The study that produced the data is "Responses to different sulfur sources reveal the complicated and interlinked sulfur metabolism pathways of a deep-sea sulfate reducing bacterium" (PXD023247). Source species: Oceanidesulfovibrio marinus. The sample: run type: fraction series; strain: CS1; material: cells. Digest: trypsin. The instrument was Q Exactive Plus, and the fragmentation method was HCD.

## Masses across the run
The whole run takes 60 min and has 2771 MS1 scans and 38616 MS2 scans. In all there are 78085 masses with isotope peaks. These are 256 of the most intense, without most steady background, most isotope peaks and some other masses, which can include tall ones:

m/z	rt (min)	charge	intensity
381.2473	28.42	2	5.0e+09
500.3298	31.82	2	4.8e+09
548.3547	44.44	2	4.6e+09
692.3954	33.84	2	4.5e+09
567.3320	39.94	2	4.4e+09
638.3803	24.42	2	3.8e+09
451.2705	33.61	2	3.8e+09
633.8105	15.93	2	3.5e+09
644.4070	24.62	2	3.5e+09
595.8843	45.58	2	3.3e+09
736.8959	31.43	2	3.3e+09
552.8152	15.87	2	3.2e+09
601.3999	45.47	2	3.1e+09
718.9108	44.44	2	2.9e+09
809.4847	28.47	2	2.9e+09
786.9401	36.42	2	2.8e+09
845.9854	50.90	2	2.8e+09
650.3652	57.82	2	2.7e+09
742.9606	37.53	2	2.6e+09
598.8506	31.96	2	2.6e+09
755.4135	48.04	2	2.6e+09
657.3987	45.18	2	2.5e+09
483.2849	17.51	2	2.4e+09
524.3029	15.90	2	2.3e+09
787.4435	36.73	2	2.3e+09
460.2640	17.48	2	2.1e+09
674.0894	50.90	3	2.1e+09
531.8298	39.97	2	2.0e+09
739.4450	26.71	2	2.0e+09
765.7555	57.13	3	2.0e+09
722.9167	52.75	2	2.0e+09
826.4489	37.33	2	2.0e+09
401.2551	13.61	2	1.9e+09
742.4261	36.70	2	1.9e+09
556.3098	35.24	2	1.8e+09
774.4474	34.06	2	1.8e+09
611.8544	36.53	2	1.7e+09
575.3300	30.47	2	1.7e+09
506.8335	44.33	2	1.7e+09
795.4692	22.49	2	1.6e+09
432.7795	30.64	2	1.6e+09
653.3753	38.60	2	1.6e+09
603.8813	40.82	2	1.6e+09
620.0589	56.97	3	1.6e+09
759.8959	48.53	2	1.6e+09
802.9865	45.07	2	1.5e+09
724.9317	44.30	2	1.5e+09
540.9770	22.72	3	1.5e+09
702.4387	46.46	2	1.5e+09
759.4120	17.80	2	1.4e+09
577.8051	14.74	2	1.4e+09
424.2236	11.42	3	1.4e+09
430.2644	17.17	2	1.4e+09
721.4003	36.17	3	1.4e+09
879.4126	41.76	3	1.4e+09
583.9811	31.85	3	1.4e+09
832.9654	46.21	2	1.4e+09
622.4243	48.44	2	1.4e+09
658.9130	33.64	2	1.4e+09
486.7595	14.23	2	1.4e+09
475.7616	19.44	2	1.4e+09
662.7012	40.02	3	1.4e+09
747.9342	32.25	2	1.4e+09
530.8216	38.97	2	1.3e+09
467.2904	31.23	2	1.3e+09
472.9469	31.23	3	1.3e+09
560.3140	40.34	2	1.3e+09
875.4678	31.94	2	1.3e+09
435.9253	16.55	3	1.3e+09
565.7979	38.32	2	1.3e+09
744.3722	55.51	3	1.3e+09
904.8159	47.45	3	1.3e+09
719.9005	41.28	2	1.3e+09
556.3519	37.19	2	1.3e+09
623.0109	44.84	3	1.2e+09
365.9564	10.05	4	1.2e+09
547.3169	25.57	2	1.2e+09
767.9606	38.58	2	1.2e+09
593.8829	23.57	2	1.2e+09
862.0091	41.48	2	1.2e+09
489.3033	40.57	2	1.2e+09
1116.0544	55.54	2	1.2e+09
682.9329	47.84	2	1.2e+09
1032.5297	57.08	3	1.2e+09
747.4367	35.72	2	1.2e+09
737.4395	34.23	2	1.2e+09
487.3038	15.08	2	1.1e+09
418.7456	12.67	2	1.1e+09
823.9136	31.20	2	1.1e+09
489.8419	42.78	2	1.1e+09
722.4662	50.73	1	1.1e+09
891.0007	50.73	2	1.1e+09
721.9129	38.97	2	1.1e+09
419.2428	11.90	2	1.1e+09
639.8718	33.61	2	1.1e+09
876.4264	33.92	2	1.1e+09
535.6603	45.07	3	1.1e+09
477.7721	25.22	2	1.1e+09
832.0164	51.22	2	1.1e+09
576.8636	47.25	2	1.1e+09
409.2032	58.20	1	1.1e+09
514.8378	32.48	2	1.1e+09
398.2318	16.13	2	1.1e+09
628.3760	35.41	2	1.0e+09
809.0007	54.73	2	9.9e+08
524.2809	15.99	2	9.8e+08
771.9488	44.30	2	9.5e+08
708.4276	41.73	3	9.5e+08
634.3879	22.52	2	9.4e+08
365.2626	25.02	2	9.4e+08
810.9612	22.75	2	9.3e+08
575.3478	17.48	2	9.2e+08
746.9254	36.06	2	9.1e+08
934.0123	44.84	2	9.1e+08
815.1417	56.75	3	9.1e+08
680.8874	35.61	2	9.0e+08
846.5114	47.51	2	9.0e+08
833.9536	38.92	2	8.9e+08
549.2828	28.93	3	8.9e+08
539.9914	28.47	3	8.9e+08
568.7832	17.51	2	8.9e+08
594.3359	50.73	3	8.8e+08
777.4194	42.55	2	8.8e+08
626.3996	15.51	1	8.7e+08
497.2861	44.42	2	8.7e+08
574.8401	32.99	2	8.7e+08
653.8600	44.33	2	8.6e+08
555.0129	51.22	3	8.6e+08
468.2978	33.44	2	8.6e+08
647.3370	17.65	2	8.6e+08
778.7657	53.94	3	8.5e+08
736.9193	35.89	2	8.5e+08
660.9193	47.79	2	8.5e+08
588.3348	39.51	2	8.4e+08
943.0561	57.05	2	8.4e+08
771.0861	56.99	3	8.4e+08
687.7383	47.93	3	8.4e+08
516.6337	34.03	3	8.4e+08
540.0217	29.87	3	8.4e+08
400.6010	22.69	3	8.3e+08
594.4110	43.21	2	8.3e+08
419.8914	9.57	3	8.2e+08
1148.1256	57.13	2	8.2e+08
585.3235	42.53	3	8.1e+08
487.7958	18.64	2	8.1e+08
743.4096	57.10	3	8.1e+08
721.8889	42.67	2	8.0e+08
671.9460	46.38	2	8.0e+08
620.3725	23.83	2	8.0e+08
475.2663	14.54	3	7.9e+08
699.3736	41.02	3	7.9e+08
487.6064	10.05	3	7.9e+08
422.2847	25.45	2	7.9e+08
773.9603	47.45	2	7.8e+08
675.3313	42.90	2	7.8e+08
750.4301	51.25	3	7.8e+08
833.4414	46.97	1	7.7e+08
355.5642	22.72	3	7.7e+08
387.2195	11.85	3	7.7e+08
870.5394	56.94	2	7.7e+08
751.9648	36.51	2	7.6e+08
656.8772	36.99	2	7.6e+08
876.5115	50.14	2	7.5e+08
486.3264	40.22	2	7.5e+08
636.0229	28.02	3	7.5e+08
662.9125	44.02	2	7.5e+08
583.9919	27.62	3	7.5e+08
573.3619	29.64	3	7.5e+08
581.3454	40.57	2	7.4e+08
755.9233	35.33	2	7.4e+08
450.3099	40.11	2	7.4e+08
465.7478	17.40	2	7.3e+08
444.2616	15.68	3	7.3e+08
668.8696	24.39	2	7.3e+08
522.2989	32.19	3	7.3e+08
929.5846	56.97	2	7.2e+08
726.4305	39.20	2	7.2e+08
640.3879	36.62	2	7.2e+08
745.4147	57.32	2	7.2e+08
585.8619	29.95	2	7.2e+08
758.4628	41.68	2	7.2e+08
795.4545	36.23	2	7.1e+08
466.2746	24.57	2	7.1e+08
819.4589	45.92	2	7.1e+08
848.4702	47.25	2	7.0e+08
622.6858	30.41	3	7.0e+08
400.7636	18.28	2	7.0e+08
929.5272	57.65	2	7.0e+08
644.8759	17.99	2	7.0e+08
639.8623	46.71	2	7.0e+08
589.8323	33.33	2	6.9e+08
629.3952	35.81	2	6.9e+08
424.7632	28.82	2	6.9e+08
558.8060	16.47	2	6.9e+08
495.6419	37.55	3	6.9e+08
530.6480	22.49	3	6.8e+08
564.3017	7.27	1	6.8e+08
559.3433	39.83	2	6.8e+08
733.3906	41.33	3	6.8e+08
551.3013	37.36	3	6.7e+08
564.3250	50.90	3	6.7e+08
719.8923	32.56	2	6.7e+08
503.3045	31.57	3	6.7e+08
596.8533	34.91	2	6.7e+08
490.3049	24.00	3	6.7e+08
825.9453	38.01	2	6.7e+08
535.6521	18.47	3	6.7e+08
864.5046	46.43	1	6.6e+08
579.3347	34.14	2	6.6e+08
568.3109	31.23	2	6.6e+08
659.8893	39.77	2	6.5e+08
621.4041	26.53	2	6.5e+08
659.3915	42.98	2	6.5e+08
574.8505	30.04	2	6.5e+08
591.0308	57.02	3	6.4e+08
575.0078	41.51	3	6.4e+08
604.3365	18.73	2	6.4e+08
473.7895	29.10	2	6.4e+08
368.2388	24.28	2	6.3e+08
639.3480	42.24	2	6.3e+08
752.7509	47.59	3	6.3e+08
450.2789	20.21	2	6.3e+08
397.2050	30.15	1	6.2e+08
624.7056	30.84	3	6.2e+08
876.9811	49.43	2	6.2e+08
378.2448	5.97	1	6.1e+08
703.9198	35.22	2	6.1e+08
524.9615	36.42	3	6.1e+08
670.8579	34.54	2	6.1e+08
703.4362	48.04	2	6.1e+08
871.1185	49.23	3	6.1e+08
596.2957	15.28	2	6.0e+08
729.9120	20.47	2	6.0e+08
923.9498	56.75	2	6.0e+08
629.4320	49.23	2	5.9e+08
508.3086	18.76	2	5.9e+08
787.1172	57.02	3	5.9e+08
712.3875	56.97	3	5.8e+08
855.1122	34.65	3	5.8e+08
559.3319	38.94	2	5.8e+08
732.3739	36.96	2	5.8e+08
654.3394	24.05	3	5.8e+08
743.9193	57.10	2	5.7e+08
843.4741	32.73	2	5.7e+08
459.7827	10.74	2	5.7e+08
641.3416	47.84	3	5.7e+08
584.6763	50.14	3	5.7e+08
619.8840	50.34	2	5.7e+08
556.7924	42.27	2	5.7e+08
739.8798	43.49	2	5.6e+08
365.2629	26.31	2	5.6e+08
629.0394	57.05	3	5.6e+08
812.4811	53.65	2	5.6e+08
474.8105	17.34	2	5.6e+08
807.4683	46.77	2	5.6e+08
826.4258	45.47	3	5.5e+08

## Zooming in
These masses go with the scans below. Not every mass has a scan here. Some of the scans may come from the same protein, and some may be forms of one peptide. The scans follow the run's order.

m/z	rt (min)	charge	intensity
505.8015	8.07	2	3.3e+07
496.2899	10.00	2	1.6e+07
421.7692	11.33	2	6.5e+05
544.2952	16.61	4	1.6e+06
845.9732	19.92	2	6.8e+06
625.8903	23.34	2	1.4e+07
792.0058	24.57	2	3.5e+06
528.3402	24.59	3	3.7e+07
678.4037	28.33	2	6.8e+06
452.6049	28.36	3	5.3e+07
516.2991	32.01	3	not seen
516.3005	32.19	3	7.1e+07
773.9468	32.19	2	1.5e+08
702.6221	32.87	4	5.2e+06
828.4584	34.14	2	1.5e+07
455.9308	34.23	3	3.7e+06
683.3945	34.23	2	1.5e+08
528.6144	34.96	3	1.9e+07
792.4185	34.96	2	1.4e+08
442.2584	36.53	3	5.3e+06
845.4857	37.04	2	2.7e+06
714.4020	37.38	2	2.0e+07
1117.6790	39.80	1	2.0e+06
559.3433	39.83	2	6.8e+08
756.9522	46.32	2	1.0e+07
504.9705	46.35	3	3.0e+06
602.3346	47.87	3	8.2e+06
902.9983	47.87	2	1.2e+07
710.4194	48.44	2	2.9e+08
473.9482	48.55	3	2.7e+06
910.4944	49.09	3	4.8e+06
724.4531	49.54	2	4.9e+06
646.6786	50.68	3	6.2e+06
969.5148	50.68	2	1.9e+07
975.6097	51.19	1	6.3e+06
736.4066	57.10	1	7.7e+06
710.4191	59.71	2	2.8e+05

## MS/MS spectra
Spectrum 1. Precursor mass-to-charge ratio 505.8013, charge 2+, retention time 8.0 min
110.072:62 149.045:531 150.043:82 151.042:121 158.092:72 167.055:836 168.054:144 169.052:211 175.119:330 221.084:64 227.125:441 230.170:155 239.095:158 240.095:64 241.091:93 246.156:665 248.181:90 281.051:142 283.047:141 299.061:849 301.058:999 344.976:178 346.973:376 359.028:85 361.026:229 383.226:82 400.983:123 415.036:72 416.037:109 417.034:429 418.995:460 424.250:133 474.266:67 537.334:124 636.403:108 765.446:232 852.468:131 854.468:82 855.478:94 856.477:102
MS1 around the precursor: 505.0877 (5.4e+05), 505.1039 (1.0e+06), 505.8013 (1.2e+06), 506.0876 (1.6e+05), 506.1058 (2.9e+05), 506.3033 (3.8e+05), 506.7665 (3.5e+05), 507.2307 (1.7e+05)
Peptide matches:
1) [TMT6plex]-GHIVEAR [firm]
Peak assignments: 110.072 imm(H), 158.092 y(1)-NH3, 175.119 y(1), 230.170 intact tag, 246.156 y(2), 383.226 b(5)++, 424.250 b(2), 474.266 y(4), 537.334 b(3), 636.403 b(4), 765.446 b(5)

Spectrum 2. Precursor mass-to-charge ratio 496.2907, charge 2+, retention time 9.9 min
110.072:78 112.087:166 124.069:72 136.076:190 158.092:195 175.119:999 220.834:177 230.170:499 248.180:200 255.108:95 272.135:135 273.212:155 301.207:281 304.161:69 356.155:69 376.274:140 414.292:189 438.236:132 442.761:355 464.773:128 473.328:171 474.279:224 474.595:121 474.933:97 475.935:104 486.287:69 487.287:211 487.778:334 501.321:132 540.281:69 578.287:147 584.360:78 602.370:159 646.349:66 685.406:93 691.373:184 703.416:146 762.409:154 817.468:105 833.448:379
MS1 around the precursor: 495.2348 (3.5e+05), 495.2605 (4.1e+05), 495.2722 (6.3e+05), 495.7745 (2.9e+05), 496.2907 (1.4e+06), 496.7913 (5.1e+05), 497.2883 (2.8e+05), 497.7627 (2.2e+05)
Peptide matches:
1) [TMT6plex]-AISTTNR [firm]
Peak assignments: 112.087 imm(R-NH3), 158.092 y(1)-NH3, 175.119 y(1), 230.170 intact tag, 272.135 y(2)-NH3, 273.212 a(1), 301.207 b(1), 414.292 b(2), 473.328 a(3), 487.287 parent-H2O++, 487.778 parent-NH3++, 501.321 b(3), 578.287 y(5), 584.360 b(4)-H2O, 602.370 b(4), 685.406 b(5)-H2O, 691.373 y(6), 703.416 b(5), 817.468 b(6)

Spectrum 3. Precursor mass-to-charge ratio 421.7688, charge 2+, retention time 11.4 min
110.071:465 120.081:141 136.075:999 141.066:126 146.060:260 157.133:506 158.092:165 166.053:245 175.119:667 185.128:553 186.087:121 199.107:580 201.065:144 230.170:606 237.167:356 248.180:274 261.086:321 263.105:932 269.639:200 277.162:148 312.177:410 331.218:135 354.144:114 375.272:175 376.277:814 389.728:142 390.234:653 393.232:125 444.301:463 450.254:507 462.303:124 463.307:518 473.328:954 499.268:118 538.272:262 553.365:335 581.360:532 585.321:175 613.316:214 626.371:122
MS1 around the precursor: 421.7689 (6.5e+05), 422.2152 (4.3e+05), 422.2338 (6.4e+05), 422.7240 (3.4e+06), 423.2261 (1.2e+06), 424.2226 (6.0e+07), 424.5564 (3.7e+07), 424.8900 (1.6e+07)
Peptide matches: unidentified

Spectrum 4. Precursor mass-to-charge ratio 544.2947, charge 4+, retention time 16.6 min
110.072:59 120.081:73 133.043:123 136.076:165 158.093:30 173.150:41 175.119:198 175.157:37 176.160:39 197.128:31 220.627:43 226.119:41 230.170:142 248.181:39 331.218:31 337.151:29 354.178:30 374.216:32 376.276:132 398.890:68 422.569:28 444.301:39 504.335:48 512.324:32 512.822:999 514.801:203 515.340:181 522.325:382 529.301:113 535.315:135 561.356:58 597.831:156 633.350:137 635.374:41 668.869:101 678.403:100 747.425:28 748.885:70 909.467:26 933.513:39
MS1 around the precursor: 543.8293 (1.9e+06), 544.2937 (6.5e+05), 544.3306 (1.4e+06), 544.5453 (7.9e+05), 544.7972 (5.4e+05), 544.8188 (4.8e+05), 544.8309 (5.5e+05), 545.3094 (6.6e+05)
Peptide matches:
1) [TMT6plex]-TLAYC[Carbamidomethyl]AAHNRPNAEK[TMT6plex] [firm]
Peak assignments: 110.072 imm(H), 133.043 imm(C(cam)), 136.076 imm(Y), 230.170 intact tag, 331.218 b(1), 376.276 y(1), 398.890 y(8)+++, 422.569 y(9)+++, 444.301 b(2), 515.340 b(3), 529.301 y(7)++, 597.831 y(8)++, 633.350 y(9)++, 668.869 y(10)++, 678.403 b(4), 748.885 y(11)++, 909.467 b(6)

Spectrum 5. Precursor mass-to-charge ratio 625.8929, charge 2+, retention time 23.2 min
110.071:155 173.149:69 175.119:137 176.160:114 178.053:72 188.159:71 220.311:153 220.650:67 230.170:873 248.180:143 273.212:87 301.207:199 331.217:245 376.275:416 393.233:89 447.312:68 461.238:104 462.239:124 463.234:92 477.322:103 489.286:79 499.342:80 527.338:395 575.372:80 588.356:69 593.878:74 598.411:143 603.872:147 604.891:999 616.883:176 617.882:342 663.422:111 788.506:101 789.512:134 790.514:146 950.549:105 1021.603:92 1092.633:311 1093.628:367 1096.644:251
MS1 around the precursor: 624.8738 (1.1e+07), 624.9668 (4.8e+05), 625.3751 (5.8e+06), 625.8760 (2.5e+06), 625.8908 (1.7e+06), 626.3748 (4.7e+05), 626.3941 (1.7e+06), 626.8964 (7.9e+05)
Peptide matches:
1) [TMT6plex]-TGTVSSLK[TMT6plex] [fair]
Peak assignments: 230.170 intact tag, 331.217 b(1), 376.275 y(1), 489.286 b(3), 588.356 b(4), 616.883 parent-H2O++, 663.422 y(4)

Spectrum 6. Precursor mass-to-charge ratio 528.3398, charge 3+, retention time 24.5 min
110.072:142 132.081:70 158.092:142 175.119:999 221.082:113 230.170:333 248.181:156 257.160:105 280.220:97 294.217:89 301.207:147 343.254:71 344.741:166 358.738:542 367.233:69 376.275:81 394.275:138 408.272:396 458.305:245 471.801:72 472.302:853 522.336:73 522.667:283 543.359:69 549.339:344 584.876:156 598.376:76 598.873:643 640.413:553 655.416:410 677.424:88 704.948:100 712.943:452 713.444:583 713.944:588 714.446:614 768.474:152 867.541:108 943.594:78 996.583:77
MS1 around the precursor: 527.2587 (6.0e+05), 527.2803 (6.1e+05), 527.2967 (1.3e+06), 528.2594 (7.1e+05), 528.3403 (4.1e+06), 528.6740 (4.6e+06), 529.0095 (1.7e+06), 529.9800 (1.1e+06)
Peptide matches:
1) [TMT6plex]-K[TMT6plex]EVQPGVIVR [firm]
Peak assignments: 158.092 y(1)-NH3, 175.119 y(1), 230.170 intact tag, 257.160 y(2)-NH3, 294.217 b(1)++, 358.738 b(2)++, 367.233 internal PGVI, 408.272 b(3)++, 472.302 b(4)++, 522.336 parent-H2O+++, 522.667 parent-NH3+++, 543.359 y(5), 549.339 b(6)++, 598.873 b(7)++, 640.413 y(6), 655.416 b(8)++, 704.948 b(9)++, 768.474 y(7), 867.541 y(8), 943.594 b(4), 996.583 y(9)

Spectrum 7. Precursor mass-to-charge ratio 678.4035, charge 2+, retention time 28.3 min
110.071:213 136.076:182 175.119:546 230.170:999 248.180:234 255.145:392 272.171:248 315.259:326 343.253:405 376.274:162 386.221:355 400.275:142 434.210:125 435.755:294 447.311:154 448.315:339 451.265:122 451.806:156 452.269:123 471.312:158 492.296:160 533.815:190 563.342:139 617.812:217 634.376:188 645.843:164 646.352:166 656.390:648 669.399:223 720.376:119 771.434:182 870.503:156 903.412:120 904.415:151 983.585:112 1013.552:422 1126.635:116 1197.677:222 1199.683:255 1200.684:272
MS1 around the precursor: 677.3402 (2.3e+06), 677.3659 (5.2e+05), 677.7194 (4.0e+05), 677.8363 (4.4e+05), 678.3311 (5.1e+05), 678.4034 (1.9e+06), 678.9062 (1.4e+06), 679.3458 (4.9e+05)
Peptide matches:
1) [TMT6plex]-IGAYHVLTPR [firm]
Peak assignments: 110.071 imm(H), 136.076 imm(Y), 175.119 y(1), 230.170 intact tag, 255.145 y(2)-NH3, 272.171 y(2), 315.259 a(1), 343.253 b(1), 386.221 b(5)++, 400.275 b(2), 435.755 b(6)++, 451.265 internal HVLT, 471.312 b(3), 492.296 b(7)++, 533.815 b(8)-H2O++, 634.376 b(4), 669.399 parent-H2O++, 771.434 b(5), 870.503 b(6), 983.585 b(7), 1013.552 y(9)

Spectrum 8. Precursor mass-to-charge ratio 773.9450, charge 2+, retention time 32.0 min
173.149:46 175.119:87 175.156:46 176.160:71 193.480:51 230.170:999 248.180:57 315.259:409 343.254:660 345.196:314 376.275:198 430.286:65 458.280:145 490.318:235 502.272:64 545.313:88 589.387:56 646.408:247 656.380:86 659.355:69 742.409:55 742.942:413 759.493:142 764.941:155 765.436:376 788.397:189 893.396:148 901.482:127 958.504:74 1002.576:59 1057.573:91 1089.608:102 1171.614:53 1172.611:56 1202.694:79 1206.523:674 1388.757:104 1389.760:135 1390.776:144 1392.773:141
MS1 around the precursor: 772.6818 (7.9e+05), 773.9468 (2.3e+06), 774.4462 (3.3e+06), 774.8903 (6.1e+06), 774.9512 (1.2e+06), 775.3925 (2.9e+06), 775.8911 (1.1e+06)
Peptide matches:
1) [TMT6plex]-DLSNELGVNK[TMT6plex] [firm]
Peak assignments: 230.170 intact tag, 345.196 b(1), 376.275 y(1), 430.286 a(2), 458.280 b(2), 490.318 y(2), 545.313 b(3), 589.387 y(3), 646.408 y(4), 659.355 b(4), 759.493 y(5), 764.941 parent-H2O++, 765.436 parent-NH3++, 788.397 b(5), 901.482 b(6), 958.504 b(7), 1002.576 y(7), 1057.573 b(8), 1089.608 y(8), 1171.614 b(9), 1172.611 b(9) isotope, 1202.694 y(9)
Apparently also in the isolation window: [TMT6plex]-IPTDMMEQQAR (2+, m/z 774.89): 175.119 y(1), 502.272 y(4), 656.380 b(4), 893.396 y(7), 1206.523 y(10)

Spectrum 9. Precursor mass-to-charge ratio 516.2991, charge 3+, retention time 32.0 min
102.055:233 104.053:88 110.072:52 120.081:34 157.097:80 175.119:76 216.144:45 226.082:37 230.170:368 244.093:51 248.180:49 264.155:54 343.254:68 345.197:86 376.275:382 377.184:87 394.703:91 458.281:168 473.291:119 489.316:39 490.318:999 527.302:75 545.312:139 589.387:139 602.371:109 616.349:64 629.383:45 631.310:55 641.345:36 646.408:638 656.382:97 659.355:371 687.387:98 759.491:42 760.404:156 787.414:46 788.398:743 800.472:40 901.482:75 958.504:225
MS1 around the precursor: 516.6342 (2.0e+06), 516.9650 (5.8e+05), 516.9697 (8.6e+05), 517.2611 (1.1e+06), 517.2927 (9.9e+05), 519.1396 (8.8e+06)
Same neutral mass as scan 8, at another charge and at about the same time. The peaks in common include scan 8's b(5), b(6), b(7), y(1), y(2), y(3), y(4) and y(5).
Peptide matches:
1) [TMT6plex]-DLSNELGVNK[TMT6plex] [firm]
Peak assignments: 102.055 imm(E), 157.097 internal GV, 226.082 internal NE-H2O, 230.170 intact tag, 244.093 internal NE, 345.197 b(1), 376.275 y(1), 458.281 b(2), 473.291 y(2)-NH3, 490.318 y(2), 527.302 b(3)-H2O, 545.312 b(3), 589.387 y(3), 629.383 y(4)-NH3, 641.345 b(4)-H2O, 646.408 y(4), 659.355 b(4), 759.491 y(5), 760.404 a(5), 788.398 b(5), 901.482 b(6), 958.504 b(7)

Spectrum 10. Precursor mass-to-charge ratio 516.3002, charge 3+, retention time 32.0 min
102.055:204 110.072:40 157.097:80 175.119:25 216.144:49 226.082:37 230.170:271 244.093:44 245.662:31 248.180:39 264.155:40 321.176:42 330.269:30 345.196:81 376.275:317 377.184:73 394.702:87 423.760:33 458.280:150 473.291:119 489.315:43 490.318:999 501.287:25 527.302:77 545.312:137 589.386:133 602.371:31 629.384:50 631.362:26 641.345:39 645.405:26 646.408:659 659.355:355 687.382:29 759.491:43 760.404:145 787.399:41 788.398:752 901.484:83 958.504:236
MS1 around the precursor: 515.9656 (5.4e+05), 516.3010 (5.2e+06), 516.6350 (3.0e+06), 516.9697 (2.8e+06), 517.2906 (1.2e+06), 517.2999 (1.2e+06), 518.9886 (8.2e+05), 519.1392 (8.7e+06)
Same precursor as scan 9 and at about the same time. Recurring here: scan 9's b(5), b(6), b(7), y(1), y(2), y(3), y(4) and y(5).
Peptide matches:
1) [TMT6plex]-DLSNELGVNK[TMT6plex] [firm]
Peak assignments: 102.055 imm(E), 157.097 internal GV, 226.082 internal NE-H2O, 230.170 intact tag, 244.093 internal NE, 245.662 y(2)++, 345.196 b(1), 376.275 y(1), 458.280 b(2), 473.291 y(2)-NH3, 490.318 y(2), 527.302 b(3)-H2O, 545.312 b(3), 589.386 y(3), 629.384 y(4)-NH3, 631.362 a(4), 641.345 b(4)-H2O, 646.408 y(4), 659.355 b(4), 759.491 y(5), 760.404 a(5), 788.398 b(5), 901.484 b(6), 958.504 b(7)

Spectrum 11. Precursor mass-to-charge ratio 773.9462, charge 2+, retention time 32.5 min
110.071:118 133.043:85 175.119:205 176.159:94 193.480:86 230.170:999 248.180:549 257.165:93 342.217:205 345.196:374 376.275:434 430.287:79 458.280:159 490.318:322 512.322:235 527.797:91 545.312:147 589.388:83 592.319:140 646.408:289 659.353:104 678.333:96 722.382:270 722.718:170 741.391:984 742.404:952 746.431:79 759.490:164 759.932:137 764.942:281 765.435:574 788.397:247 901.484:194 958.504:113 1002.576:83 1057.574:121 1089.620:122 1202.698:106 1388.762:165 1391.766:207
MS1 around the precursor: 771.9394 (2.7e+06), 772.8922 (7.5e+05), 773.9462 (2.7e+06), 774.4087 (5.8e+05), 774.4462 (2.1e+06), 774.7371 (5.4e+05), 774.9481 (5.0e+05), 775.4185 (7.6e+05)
The same neutral mass as scan 10, at another charge and at about the same time. The peaks in common include that scan's b(5), b(6), b(7), y(1), y(2), y(3), y(4) and y(5).
Peptide matches:
1) [TMT6plex]-DLSNELGVNK[TMT6plex] [firm]
Peak assignments: 230.170 intact tag, 345.196 b(1), 376.275 y(1), 430.287 a(2), 458.280 b(2), 490.318 y(2), 545.312 b(3), 589.388 y(3), 646.408 y(4), 659.353 b(4), 759.490 y(5), 764.942 parent-H2O++, 765.435 parent-NH3++, 788.397 b(5), 901.484 b(6), 958.504 b(7), 1002.576 y(7), 1057.574 b(8), 1202.698 y(9)

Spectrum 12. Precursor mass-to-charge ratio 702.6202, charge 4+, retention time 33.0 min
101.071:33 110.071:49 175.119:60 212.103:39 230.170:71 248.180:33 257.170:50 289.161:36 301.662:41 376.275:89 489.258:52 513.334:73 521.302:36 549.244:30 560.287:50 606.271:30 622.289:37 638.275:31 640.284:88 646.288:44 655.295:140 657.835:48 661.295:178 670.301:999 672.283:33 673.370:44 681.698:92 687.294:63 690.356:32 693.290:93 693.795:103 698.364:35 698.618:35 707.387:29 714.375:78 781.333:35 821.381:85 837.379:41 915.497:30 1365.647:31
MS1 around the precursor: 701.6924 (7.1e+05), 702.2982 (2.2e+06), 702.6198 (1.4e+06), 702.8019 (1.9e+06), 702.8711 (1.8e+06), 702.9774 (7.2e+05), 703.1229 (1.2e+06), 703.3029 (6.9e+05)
Peptide matches:
1) [TMT6plex]-ESNITGGEAGGITQHIGAYHVLTPR [tentative]
Peak assignments: 101.071 imm(Q), 110.071 imm(H), 175.119 y(1), 230.170 intact tag, 560.287 b(3), 673.370 b(4), 698.364 parent-NH3++++, 698.618 parent-NH3++++ isotope

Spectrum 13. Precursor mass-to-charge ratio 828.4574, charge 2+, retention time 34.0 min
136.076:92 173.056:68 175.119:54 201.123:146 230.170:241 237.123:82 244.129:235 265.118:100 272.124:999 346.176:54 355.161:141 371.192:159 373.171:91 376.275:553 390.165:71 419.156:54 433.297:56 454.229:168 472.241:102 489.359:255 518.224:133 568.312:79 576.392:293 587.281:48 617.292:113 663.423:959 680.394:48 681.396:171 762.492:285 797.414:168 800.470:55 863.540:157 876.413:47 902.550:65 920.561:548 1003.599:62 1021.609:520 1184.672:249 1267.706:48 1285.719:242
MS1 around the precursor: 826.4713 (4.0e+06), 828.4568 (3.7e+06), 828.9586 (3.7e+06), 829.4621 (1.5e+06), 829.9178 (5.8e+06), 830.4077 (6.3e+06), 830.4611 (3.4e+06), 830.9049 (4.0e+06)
Peptide matches:
1) DGVVTYTGTVSSLK[TMT6plex] [firm]
Peak assignments: 136.076 imm(Y), 173.056 b(2), 201.123 internal VT, 230.170 intact tag, 237.123 internal TY-CO, 244.129 a(3), 265.118 internal TY, 272.124 b(3), 371.192 b(4), 376.275 y(1), 454.229 b(5)-H2O, 472.241 b(5), 489.359 y(2), 576.392 y(3), 617.292 b(6)-H2O, 663.423 y(4), 762.492 y(5), 863.540 y(6), 876.413 b(9)-H2O, 902.550 y(7)-H2O, 920.561 y(7), 1003.599 y(8)-H2O, 1021.609 y(8), 1184.672 y(9), 1267.706 y(10)-H2O, 1285.719 y(10)

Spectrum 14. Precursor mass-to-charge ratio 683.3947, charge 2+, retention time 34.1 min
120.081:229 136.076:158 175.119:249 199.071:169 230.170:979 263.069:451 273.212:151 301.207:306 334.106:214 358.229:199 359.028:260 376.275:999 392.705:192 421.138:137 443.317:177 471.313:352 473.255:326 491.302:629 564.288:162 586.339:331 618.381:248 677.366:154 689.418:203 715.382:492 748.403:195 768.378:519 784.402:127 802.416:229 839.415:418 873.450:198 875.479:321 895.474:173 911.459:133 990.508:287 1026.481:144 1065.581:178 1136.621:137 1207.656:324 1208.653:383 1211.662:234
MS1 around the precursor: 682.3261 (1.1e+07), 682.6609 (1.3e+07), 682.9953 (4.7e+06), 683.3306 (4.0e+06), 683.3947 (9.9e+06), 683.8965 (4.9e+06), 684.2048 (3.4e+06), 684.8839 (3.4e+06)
Peptide matches:
1) [TMT6plex]-AGLFAADDK[TMT6plex] [firm]
Peak assignments: 120.081 imm(F), 230.170 intact tag, 273.212 a(1), 301.207 b(1), 358.229 b(2), 376.275 y(1), 443.317 a(3), 471.313 b(3), 491.302 y(2), 618.381 b(4), 677.366 y(4), 689.418 b(5), 748.403 y(5), 875.479 b(7), 895.474 y(6), 990.508 b(8), 1065.581 y(8)
Apparently also in the isolation window: [TMT6plex]-DQLESAM[Oxidation]DAAGFQNFR (3+, m/z 682.33): 175.119 y(1), 473.255 b(2), 564.288 y(4), 586.339 b(3), 715.382 b(4), 768.378 y(6), 802.416 b(5), 839.415 y(7), 873.450 b(6)

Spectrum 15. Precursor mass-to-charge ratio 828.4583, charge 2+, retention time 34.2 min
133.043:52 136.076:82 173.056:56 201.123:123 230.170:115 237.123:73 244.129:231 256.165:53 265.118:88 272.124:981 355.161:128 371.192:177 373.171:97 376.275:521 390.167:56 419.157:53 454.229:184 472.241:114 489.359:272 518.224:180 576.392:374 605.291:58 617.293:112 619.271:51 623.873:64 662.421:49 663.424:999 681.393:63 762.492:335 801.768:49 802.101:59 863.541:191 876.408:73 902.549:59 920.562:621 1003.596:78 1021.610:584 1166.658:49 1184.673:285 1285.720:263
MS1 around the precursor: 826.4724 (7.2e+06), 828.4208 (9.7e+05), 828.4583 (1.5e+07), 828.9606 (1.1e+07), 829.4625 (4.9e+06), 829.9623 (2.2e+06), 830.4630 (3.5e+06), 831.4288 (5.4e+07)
Same precursor as scan 13 and at about the same time. Shared peaks include that scan's y(3), y(4), y(5), y(6), y(7), y(8), y(9) and y(10).
Peptide matches:
1) DGVVTYTGTVSSLK[TMT6plex] [firm]
Peak assignments: 136.076 imm(Y), 173.056 b(2), 201.123 internal VT, 230.170 intact tag, 237.123 internal TY-CO, 244.129 a(3), 256.165 internal GVV, 265.118 internal TY, 272.124 b(3), 371.192 b(4), 376.275 y(1), 454.229 b(5)-H2O, 472.241 b(5), 489.359 y(2), 576.392 y(3), 617.293 b(6)-H2O, 663.424 y(4), 762.492 y(5), 863.541 y(6), 876.408 b(9)-H2O, 902.549 y(7)-H2O, 920.562 y(7), 1003.596 y(8)-H2O, 1021.610 y(8), 1166.658 y(9)-H2O, 1184.673 y(9), 1285.720 y(10)

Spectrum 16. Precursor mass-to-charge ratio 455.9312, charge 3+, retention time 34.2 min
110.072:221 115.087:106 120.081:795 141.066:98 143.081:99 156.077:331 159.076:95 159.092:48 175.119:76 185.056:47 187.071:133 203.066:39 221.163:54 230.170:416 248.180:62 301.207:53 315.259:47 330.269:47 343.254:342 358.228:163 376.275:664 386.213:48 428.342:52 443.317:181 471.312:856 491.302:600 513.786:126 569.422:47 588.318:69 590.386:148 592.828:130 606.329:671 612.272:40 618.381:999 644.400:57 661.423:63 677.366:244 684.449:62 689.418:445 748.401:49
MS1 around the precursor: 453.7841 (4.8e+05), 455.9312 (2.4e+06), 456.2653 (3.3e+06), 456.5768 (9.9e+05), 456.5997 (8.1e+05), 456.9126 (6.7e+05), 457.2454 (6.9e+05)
Same neutral mass as scan 14, at another charge and at about the same time. Recurring here: scan 14's b(2), b(3), b(4), b(5), y(1), y(2), y(4) and y(5).
Peptide matches:
1) [TMT6plex]-AGLFAADDK[TMT6plex] [firm]
Peak assignments: 115.087 internal AA-CO, 120.081 imm(F), 143.081 internal AA, 159.076 internal AD-CO, 187.071 internal AD, 230.170 intact tag, 301.207 b(1), 358.228 b(2), 376.275 y(1), 443.317 a(3), 471.312 b(3), 491.302 y(2), 588.318 y(3)-H2O, 590.386 a(4), 606.329 y(3), 618.381 b(4), 661.423 a(5), 677.366 y(4), 689.418 b(5), 748.401 y(5)

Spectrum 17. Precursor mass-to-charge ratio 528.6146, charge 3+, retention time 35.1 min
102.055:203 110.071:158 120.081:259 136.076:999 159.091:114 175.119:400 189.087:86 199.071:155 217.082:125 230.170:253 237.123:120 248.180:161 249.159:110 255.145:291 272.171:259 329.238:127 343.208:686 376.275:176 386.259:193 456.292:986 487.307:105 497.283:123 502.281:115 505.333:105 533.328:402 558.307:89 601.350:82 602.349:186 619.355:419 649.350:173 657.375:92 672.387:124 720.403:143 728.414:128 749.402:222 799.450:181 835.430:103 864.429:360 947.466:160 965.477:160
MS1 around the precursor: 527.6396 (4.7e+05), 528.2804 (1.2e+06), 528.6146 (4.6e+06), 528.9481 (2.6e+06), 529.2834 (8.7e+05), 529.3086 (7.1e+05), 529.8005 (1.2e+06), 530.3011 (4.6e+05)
Peptide matches:
1) [TMT6plex]-VGFSEDTYIAPR [firm]
Peak assignments: 102.055 imm(E), 120.081 imm(F), 136.076 imm(Y), 175.119 y(1), 189.087 internal SE-CO, 199.071 internal SE-H2O, 217.082 internal SE, 230.170 intact tag, 255.145 y(2)-NH3, 272.171 y(2), 329.238 b(1), 343.208 y(3), 386.259 b(2), 456.292 y(4), 505.333 a(3), 533.328 b(3), 602.349 b(4)-H2O, 619.355 y(5), 720.403 y(6), 749.402 b(5), 835.430 y(7), 864.429 b(6), 947.466 b(7)-H2O, 965.477 b(7)

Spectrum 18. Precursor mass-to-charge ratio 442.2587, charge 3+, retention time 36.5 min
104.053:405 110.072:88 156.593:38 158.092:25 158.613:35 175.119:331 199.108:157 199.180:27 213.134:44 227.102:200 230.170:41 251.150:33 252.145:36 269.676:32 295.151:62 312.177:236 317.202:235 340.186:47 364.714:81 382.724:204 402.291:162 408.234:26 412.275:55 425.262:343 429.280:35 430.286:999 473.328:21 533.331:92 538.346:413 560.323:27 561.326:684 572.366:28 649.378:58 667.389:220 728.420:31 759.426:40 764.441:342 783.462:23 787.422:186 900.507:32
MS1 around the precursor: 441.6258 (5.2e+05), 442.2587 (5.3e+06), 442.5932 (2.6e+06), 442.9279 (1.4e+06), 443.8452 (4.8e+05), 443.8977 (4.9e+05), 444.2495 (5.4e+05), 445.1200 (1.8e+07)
Peptide matches:
1) [TMT6plex]-SLMPELLHR [firm]
Peak assignments: 104.053 imm(M), 110.072 imm(H), 156.593 y(2)++, 158.092 y(1)-NH3, 175.119 y(1), 199.108 internal PE-CO, 213.134 y(3)++, 227.102 internal PE, 230.170 intact tag, 251.150 internal LH, 269.676 y(4)++, 295.151 y(2)-NH3, 312.177 y(2), 317.202 b(1), 340.186 internal PEL, 382.724 y(6)++, 402.291 a(2), 408.234 y(3)-NH3, 412.275 b(2)-H2O, 425.262 y(3), 430.286 b(2), 533.331 a(3), 538.346 y(4), 561.326 b(3), 649.378 y(5)-H2O, 667.389 y(5), 759.426 a(5), 764.441 y(6), 787.422 b(5), 900.507 b(6)

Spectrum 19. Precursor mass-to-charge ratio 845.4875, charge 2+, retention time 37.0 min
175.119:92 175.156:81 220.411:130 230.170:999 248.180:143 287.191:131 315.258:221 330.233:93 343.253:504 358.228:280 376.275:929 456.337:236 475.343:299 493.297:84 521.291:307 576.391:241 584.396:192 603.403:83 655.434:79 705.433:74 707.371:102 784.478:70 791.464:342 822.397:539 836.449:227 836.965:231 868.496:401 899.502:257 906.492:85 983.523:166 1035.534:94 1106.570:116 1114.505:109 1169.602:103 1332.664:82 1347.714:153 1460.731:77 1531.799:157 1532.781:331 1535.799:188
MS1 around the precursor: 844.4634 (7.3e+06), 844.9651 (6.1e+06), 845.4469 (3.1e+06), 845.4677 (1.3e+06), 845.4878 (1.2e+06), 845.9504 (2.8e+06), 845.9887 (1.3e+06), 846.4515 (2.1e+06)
Peptide matches:
1) [TMT6plex]-ILQAEDGMQVK[TMT6plex] [firm]
Peak assignments: 230.170 intact tag, 315.258 a(1), 343.253 b(1), 376.275 y(1), 456.337 b(2), 475.343 y(2), 584.396 b(3), 603.403 y(3), 655.434 b(4), 784.478 b(5), 791.464 y(5), 836.965 parent-NH3++, 899.502 b(6), 906.492 y(6), 1035.534 y(7), 1106.570 y(8), 1347.714 y(10)

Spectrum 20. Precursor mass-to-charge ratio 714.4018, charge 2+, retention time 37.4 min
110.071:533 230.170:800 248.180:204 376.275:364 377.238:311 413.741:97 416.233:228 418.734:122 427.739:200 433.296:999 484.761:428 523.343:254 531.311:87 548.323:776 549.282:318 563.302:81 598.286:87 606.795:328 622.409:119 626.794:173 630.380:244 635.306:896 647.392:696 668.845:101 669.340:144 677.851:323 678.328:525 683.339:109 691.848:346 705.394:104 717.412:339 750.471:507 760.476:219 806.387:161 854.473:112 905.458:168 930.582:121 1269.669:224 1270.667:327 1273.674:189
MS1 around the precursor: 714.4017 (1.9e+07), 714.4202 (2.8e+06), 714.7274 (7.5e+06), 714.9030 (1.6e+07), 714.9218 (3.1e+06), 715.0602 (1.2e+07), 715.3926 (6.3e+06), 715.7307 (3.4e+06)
Peptide matches:
1) [TMT6plex]-GEFDGAVFK[TMT6plex] [firm]
Peak assignments: 230.170 intact tag, 376.275 y(1), 416.233 b(2), 523.343 y(2), 563.302 b(3), 622.409 y(3), 678.328 b(4), 705.394 parent-H2O++, 750.471 y(5), 806.387 b(6), 905.458 b(7)

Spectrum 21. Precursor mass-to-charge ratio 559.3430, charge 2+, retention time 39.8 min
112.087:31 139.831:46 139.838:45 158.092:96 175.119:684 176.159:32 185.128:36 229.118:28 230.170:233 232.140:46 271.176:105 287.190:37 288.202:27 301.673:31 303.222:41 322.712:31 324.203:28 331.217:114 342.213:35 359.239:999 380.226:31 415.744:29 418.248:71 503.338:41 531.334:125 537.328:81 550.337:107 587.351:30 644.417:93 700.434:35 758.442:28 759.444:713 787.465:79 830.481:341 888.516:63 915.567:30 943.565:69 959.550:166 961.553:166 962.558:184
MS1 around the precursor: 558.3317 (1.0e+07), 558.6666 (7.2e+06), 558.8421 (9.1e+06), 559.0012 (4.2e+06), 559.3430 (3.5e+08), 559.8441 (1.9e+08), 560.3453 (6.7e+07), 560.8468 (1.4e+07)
Peptide matches:
1) [TMT6plex]-TSLLDAIR [firm]
Peak assignments: 112.087 imm(R-NH3), 158.092 y(1)-NH3, 175.119 y(1), 185.128 internal AI, 229.118 internal LD, 230.170 intact tag, 271.176 y(2)-NH3, 288.202 y(2), 303.222 a(1), 331.217 b(1), 342.213 y(3)-NH3, 359.239 y(3), 418.248 b(2), 503.338 a(3), 531.334 b(3), 550.337 parent-H2O++, 587.351 y(5), 644.417 b(4), 700.434 y(6), 759.444 b(5), 787.465 y(7), 830.481 b(6), 915.567 a(7), 943.565 b(7)

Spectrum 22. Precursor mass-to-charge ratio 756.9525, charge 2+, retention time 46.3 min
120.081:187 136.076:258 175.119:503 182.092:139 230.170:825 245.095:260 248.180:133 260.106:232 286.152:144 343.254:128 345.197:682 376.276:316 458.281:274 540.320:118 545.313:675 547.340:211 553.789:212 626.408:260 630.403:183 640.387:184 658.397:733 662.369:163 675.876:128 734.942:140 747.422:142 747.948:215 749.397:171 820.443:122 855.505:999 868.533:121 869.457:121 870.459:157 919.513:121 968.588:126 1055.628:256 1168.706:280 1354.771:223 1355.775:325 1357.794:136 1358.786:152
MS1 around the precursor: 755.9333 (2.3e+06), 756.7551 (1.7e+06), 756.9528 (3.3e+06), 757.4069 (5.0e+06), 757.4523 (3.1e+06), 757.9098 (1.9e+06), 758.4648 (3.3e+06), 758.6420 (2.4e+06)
Peptide matches:
1) [TMT6plex]-DLSIPLATGLQR [firm]
Peak assignments: 175.119 y(1), 230.170 intact tag, 286.152 y(2)-NH3, 345.197 b(1), 458.281 b(2), 545.313 b(3), 630.403 a(4), 640.387 b(4)-H2O, 658.397 b(4), 747.948 parent-H2O++, 855.505 y(8), 868.533 b(6), 968.588 y(9), 1055.628 y(10), 1168.706 y(11)
Apparently also in the isolation window: [TMT6plex]-M[Oxidation]ITAGTVPFPM[Oxidation]LSDGGGK[TMT6plex] (3+, m/z 757.07): 376.276 y(1), 547.340 y(4), 662.369 y(5), 749.397 y(6), 820.443 b(6), 919.513 b(7)

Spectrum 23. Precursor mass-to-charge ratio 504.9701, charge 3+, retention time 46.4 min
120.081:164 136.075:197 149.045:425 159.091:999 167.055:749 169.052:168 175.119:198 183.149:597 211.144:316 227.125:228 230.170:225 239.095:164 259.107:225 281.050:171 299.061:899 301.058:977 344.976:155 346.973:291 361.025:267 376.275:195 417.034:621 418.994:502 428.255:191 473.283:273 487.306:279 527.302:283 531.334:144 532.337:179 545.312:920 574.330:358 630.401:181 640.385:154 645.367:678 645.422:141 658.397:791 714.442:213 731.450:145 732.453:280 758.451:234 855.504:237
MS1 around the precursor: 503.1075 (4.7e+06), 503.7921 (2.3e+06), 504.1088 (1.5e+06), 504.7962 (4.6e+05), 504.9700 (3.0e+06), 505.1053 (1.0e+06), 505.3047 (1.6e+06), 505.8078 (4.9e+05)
Same neutral mass as scan 22, in a different charge state and at about the same time. Recurring here: that scan's b(3), b(4), y(1) and y(8).
Peptide matches:
1) [TMT6plex]-DLSIPLATGLQR [firm]
Peak assignments: 175.119 y(1), 230.170 intact tag, 428.255 y(8)++, 473.283 y(4), 527.302 b(3)-H2O, 545.312 b(3), 574.330 y(5), 630.401 a(4), 640.385 b(4)-H2O, 645.367 y(6), 658.397 b(4), 758.451 y(7), 855.504 y(8)

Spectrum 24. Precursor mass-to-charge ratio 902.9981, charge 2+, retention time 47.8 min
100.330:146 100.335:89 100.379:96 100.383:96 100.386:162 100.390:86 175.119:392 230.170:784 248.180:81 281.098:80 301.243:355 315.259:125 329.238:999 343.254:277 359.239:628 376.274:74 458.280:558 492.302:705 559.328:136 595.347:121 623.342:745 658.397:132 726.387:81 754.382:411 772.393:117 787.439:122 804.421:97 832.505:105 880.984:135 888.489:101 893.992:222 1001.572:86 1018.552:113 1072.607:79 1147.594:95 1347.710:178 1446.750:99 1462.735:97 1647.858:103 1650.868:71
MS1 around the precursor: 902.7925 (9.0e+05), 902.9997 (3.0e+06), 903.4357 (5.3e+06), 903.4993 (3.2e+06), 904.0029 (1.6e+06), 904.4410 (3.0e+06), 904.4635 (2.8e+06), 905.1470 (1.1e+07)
Peptide matches:
1) [TMT6plex]-LDTVETIATASDALR [firm]
Peak assignments: 175.119 y(1), 230.170 intact tag, 315.259 a(1), 343.254 b(1), 359.239 y(3), 458.280 b(2), 559.328 b(3), 658.397 b(4), 787.439 b(5), 804.421 y(8), 888.489 b(6), 893.992 parent-H2O++, 1001.572 b(7), 1018.552 y(10), 1072.607 b(8), 1147.594 y(11), 1347.710 y(13), 1446.750 b(12), 1462.735 y(14)

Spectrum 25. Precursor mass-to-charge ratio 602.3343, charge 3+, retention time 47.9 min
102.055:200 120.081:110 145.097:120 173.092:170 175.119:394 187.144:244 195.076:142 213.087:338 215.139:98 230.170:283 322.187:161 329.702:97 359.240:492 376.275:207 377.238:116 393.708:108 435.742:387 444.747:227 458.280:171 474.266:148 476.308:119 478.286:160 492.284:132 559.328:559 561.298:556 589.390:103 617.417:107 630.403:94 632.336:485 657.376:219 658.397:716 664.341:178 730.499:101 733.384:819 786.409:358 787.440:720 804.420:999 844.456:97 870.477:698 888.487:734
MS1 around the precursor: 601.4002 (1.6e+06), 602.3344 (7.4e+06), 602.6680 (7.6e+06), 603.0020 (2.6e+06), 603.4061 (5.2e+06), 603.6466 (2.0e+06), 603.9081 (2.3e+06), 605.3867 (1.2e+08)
The same neutral mass as scan 24, at another charge and at about the same time. Recurring here: that scan's b(2), b(3), b(4), b(5), b(6), y(1), y(3) and y(8).
Peptide matches:
1) [TMT6plex]-LDTVETIATASDALR [firm]
Peak assignments: 102.055 imm(E), 145.097 internal AT-CO, 173.092 internal AT, 175.119 y(1), 187.144 internal TI-CO, 215.139 internal TI, 230.170 intact tag, 359.240 y(3), 393.708 y(8)-H2O++, 458.280 b(2), 474.266 y(4), 559.328 b(3), 561.298 y(5), 630.403 a(4), 632.336 y(6), 658.397 b(4), 733.384 y(7), 786.409 y(8)-H2O, 787.440 b(5), 804.420 y(8), 870.477 b(6)-H2O, 888.487 b(6)

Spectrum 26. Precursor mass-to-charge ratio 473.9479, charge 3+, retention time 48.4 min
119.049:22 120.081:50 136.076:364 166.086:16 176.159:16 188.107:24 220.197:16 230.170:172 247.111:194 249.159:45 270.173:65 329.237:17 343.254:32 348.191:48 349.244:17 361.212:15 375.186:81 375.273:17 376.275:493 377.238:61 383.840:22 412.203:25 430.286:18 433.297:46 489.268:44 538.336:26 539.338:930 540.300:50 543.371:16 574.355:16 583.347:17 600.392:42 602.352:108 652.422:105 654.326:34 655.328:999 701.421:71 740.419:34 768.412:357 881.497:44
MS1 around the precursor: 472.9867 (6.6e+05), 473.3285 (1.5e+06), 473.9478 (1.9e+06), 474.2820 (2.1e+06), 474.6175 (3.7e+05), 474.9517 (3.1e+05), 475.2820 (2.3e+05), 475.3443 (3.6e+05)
Peptide matches:
1) [TMT6plex]-FYDIIYK[TMT6plex] [firm]
Peak assignments: 120.081 imm(F), 136.076 imm(Y), 230.170 intact tag, 270.173 y(2)++, 349.244 a(1), 376.275 y(1), 377.238 b(1), 539.338 y(2), 540.300 b(2), 652.422 y(3), 655.328 b(3), 740.419 a(4), 768.412 b(4), 881.497 b(5)

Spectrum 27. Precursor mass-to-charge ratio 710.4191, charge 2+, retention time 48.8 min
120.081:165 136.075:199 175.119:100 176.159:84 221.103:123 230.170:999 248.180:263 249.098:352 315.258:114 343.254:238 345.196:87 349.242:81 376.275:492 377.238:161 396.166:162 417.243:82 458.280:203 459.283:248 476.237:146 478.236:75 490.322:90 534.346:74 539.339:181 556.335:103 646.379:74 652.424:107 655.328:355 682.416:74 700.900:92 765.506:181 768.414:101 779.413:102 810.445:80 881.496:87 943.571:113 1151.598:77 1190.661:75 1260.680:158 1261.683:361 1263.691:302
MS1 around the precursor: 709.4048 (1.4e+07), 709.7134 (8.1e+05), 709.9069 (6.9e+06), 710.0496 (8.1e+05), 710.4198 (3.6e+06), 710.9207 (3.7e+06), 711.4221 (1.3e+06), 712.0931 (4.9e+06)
The same neutral mass as scan 26, at another charge and at about the same time. The peaks in common include that scan's b(1), b(3), b(4), b(5), y(1), y(2) and y(3).
Peptide matches:
1) [TMT6plex]-FYDIIYK[TMT6plex] [firm]
Peak assignments: 120.081 imm(F), 136.075 imm(Y), 230.170 intact tag, 349.242 a(1), 376.275 y(1), 377.238 b(1), 539.339 y(2), 652.424 y(3), 655.328 b(3), 765.506 y(4), 768.414 b(4), 881.496 b(5)

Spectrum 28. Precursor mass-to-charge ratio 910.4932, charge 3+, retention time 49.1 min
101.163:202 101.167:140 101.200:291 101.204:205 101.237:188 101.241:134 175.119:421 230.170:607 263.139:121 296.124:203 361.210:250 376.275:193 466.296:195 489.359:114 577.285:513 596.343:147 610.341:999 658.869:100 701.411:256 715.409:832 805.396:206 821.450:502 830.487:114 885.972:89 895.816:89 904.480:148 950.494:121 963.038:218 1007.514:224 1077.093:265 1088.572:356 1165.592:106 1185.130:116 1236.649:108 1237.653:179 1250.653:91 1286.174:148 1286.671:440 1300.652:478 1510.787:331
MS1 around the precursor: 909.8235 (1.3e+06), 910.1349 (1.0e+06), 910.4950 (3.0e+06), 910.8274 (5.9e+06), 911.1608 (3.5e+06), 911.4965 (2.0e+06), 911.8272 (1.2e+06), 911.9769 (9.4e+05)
Peptide matches:
1) [TMT6plex]-MTDVEGK[TMT6plex]PLPDEENPFAIIR [firm]
Peak assignments: 175.119 y(1), 230.170 intact tag, 361.210 b(1), 577.285 b(3), 610.341 b(7)++, 658.869 b(8)++, 715.409 b(9)++, 805.396 b(5), 821.450 b(11)++, 830.487 y(7), 885.972 b(12)++, 904.480 parent-H2O+++, 950.494 b(13)++, 963.038 y(15)++, 1007.514 b(14)++, 1077.093 y(17)++, 1088.572 y(9), 1185.130 y(19)++, 1300.652 y(11), 1510.787 y(13)

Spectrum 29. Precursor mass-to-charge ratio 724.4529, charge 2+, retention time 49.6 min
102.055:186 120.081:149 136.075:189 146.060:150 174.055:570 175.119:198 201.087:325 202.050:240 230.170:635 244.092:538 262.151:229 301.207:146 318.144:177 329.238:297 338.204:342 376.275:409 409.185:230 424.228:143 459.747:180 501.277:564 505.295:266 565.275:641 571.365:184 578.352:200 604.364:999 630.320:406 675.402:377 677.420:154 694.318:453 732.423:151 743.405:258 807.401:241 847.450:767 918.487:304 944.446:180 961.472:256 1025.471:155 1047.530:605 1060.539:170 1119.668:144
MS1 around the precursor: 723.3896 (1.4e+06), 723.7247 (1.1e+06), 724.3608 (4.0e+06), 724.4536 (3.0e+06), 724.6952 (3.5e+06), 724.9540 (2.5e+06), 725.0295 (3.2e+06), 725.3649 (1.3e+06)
Peptide matches:
1) [TMT6plex]-VLESIVMAK[TMT6plex] [good]
Peak assignments: 102.055 imm(E), 230.170 intact tag, 329.238 b(1), 376.275 y(1), 571.365 b(3), 578.352 y(3), 677.420 y(4), 1119.668 y(8)

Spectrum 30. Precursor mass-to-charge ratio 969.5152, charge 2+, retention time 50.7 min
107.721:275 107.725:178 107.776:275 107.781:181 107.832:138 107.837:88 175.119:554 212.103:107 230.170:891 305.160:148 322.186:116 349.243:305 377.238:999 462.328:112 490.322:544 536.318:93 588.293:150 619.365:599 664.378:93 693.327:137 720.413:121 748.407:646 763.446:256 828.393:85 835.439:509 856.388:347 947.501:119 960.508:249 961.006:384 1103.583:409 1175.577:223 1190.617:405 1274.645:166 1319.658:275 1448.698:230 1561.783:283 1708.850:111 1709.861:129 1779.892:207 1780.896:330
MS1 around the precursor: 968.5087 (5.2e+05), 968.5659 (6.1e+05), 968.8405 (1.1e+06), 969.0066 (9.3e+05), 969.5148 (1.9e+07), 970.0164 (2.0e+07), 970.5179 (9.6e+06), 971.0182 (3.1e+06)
Peptide matches:
1) [TMT6plex]-FLEESPNEVQTLFR [firm]
Peak assignments: 175.119 y(1), 212.103 internal PN, 230.170 intact tag, 305.160 y(2)-NH3, 322.186 y(2), 349.243 a(1), 377.238 b(1), 462.328 a(2), 490.322 b(2), 536.318 y(4), 619.365 b(3), 664.378 y(5), 720.413 a(4), 748.407 b(4), 763.446 y(6), 835.439 b(5), 960.508 parent-H2O++, 961.006 parent-NH3++, 1103.583 y(9), 1175.577 b(8), 1190.617 y(10), 1274.645 b(9), 1319.658 y(11), 1448.698 y(12), 1561.783 y(13)

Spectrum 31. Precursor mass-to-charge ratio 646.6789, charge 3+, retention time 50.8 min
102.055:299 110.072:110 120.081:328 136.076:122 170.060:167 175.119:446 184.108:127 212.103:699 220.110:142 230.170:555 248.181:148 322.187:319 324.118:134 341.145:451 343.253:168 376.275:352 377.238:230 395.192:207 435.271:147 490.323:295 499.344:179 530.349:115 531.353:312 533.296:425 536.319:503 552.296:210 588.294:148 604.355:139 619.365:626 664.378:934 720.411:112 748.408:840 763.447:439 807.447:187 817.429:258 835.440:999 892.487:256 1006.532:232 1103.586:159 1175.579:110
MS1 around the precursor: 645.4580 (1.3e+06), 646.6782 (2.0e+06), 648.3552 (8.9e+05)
Same neutral mass as scan 30, at another charge and at about the same time. The peaks in common include scan 30's b(5), b(8), y(1), y(2), y(4), y(5), y(6) and y(9).
Peptide matches:
1) [TMT6plex]-FLEESPNEVQTLFR [firm]
Peak assignments: 102.055 imm(E), 120.081 imm(F), 175.119 y(1), 184.108 internal PN-CO, 212.103 internal PN, 230.170 intact tag, 322.187 y(2), 341.145 internal PNE, 377.238 b(1), 435.271 y(3), 490.323 b(2), 536.319 y(4), 552.296 y(9)++, 619.365 b(3), 664.378 y(5), 720.411 a(4), 748.408 b(4), 763.447 y(6), 807.447 a(5), 817.429 b(5)-H2O, 835.440 b(5), 892.487 y(7), 1006.532 y(8), 1103.586 y(9), 1175.579 b(8)

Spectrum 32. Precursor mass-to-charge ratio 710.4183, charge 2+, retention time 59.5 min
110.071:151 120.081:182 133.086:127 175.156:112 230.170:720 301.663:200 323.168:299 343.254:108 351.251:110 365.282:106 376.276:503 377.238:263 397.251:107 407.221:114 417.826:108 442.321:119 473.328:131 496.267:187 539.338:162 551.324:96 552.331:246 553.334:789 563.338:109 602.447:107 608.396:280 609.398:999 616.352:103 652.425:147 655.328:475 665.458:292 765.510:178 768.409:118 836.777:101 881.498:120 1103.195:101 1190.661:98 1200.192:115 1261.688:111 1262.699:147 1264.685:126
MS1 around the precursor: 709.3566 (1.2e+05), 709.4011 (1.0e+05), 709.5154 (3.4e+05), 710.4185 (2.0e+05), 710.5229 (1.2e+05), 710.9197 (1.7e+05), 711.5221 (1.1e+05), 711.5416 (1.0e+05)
The same neutral mass as scan 26, at another charge, but 11 min later. The peaks in common include that scan's b(1), b(3), b(4), b(5), y(1), y(2) and y(3).
Peptide matches:
1) [TMT6plex]-FYDIIYK[TMT6plex] [firm]
Peak assignments: 120.081 imm(F), 230.170 intact tag, 376.276 y(1), 377.238 b(1), 539.338 y(2), 652.425 y(3), 655.328 b(3), 765.510 y(4), 768.409 b(4), 881.498 b(5)

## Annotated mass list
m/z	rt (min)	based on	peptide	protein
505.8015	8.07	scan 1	[TMT6plex]-GHIVEAR	infB
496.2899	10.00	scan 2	[TMT6plex]-AISTTNR	leuC
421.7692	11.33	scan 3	unknown	-
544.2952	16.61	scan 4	[TMT6plex]-TLAYC[Carbamidomethyl]AAHNRPNAEK[TMT6plex]	leuC
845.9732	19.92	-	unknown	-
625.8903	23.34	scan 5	[TMT6plex]-TGTVSSLK[TMT6plex] (uncertain)	infB, if the peptide is right
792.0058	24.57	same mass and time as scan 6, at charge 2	[TMT6plex]-K[TMT6plex]EVQPGVIVR	infB
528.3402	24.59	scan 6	[TMT6plex]-K[TMT6plex]EVQPGVIVR	infB
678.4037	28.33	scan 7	[TMT6plex]-IGAYHVLTPR	infB
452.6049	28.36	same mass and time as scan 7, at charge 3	[TMT6plex]-IGAYHVLTPR	infB
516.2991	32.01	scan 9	[TMT6plex]-DLSNELGVNK[TMT6plex]	infB
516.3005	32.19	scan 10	[TMT6plex]-DLSNELGVNK[TMT6plex]	infB
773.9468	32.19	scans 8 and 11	[TMT6plex]-DLSNELGVNK[TMT6plex]	infB
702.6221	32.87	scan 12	[TMT6plex]-ESNITGGEAGGITQHIGAYHVLTPR (uncertain)	infB, if the peptide is right
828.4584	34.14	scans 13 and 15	DGVVTYTGTVSSLK[TMT6plex]	infB
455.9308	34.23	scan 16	[TMT6plex]-AGLFAADDK[TMT6plex]	leuC
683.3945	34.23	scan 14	[TMT6plex]-AGLFAADDK[TMT6plex]	leuC
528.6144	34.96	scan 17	[TMT6plex]-VGFSEDTYIAPR	infB
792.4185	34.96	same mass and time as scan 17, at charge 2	[TMT6plex]-VGFSEDTYIAPR	infB
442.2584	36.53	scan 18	[TMT6plex]-SLMPELLHR	PAS domain S-box protein (A0ABX6ND12)
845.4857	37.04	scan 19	[TMT6plex]-ILQAEDGMQVK[TMT6plex]	PAS domain S-box protein (A0ABX6ND12)
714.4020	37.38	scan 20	[TMT6plex]-GEFDGAVFK[TMT6plex]	PAS domain S-box protein (A0ABX6ND12)
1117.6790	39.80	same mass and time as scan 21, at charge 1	[TMT6plex]-TSLLDAIR	infB
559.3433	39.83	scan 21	[TMT6plex]-TSLLDAIR	infB
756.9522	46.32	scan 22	[TMT6plex]-DLSIPLATGLQR	PAS domain S-box protein (A0ABX6ND12)
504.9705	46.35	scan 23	[TMT6plex]-DLSIPLATGLQR	PAS domain S-box protein (A0ABX6ND12)
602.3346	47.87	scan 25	[TMT6plex]-LDTVETIATASDALR	PAS domain S-box protein (A0ABX6ND12)
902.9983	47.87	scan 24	[TMT6plex]-LDTVETIATASDALR	PAS domain S-box protein (A0ABX6ND12)
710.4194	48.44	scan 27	[TMT6plex]-FYDIIYK[TMT6plex]	infB
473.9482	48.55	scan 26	[TMT6plex]-FYDIIYK[TMT6plex]	infB
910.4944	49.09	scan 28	[TMT6plex]-MTDVEGK[TMT6plex]PLPDEENPFAIIR	PAS domain S-box protein (A0ABX6ND12)
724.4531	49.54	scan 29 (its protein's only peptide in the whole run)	[TMT6plex]-VLESIVMAK[TMT6plex]	DUF4124 domain-containing protein (A0ABX6NAT1) (rests on one peptide)
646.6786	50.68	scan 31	[TMT6plex]-FLEESPNEVQTLFR	PAS domain S-box protein (A0ABX6ND12)
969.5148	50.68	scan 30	[TMT6plex]-FLEESPNEVQTLFR	PAS domain S-box protein (A0ABX6ND12)
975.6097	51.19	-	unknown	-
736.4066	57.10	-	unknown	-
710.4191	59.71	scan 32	[TMT6plex]-FYDIIYK[TMT6plex]	infB

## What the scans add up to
- Scans 1, 6, 7, 8, 9, 10, 11, 13, 15, 17, 21, 26, 27 and 32: 8 peptides of Translation initiation factor IF-2 (infB, A0A6P1ZGM7). These scans cover residues 7-16, 62-71, 454-465, 491-498, 514-523, 653-659, 853-859 and 919-932 of its 976 residues. Scans 5 and 12 may belong here too.
- Scans 2, 4, 14 and 16: 3 peptides of 3-isopropylmalate dehydratase large subunit (leuC, A0A6P1ZH56). These scans cover residues 225-248 and 377-383 of its 419 residues.
- Scans 18, 19, 20, 22, 23, 24, 25, 28, 30 and 31: 7 peptides of PAS domain S-box protein (E8L03_00310, A0ABX6ND12). These scans cover residues 71-79, 85-95, 275-288, 496-510, 583-594, 916-935 and 969-977 of its 984 residues.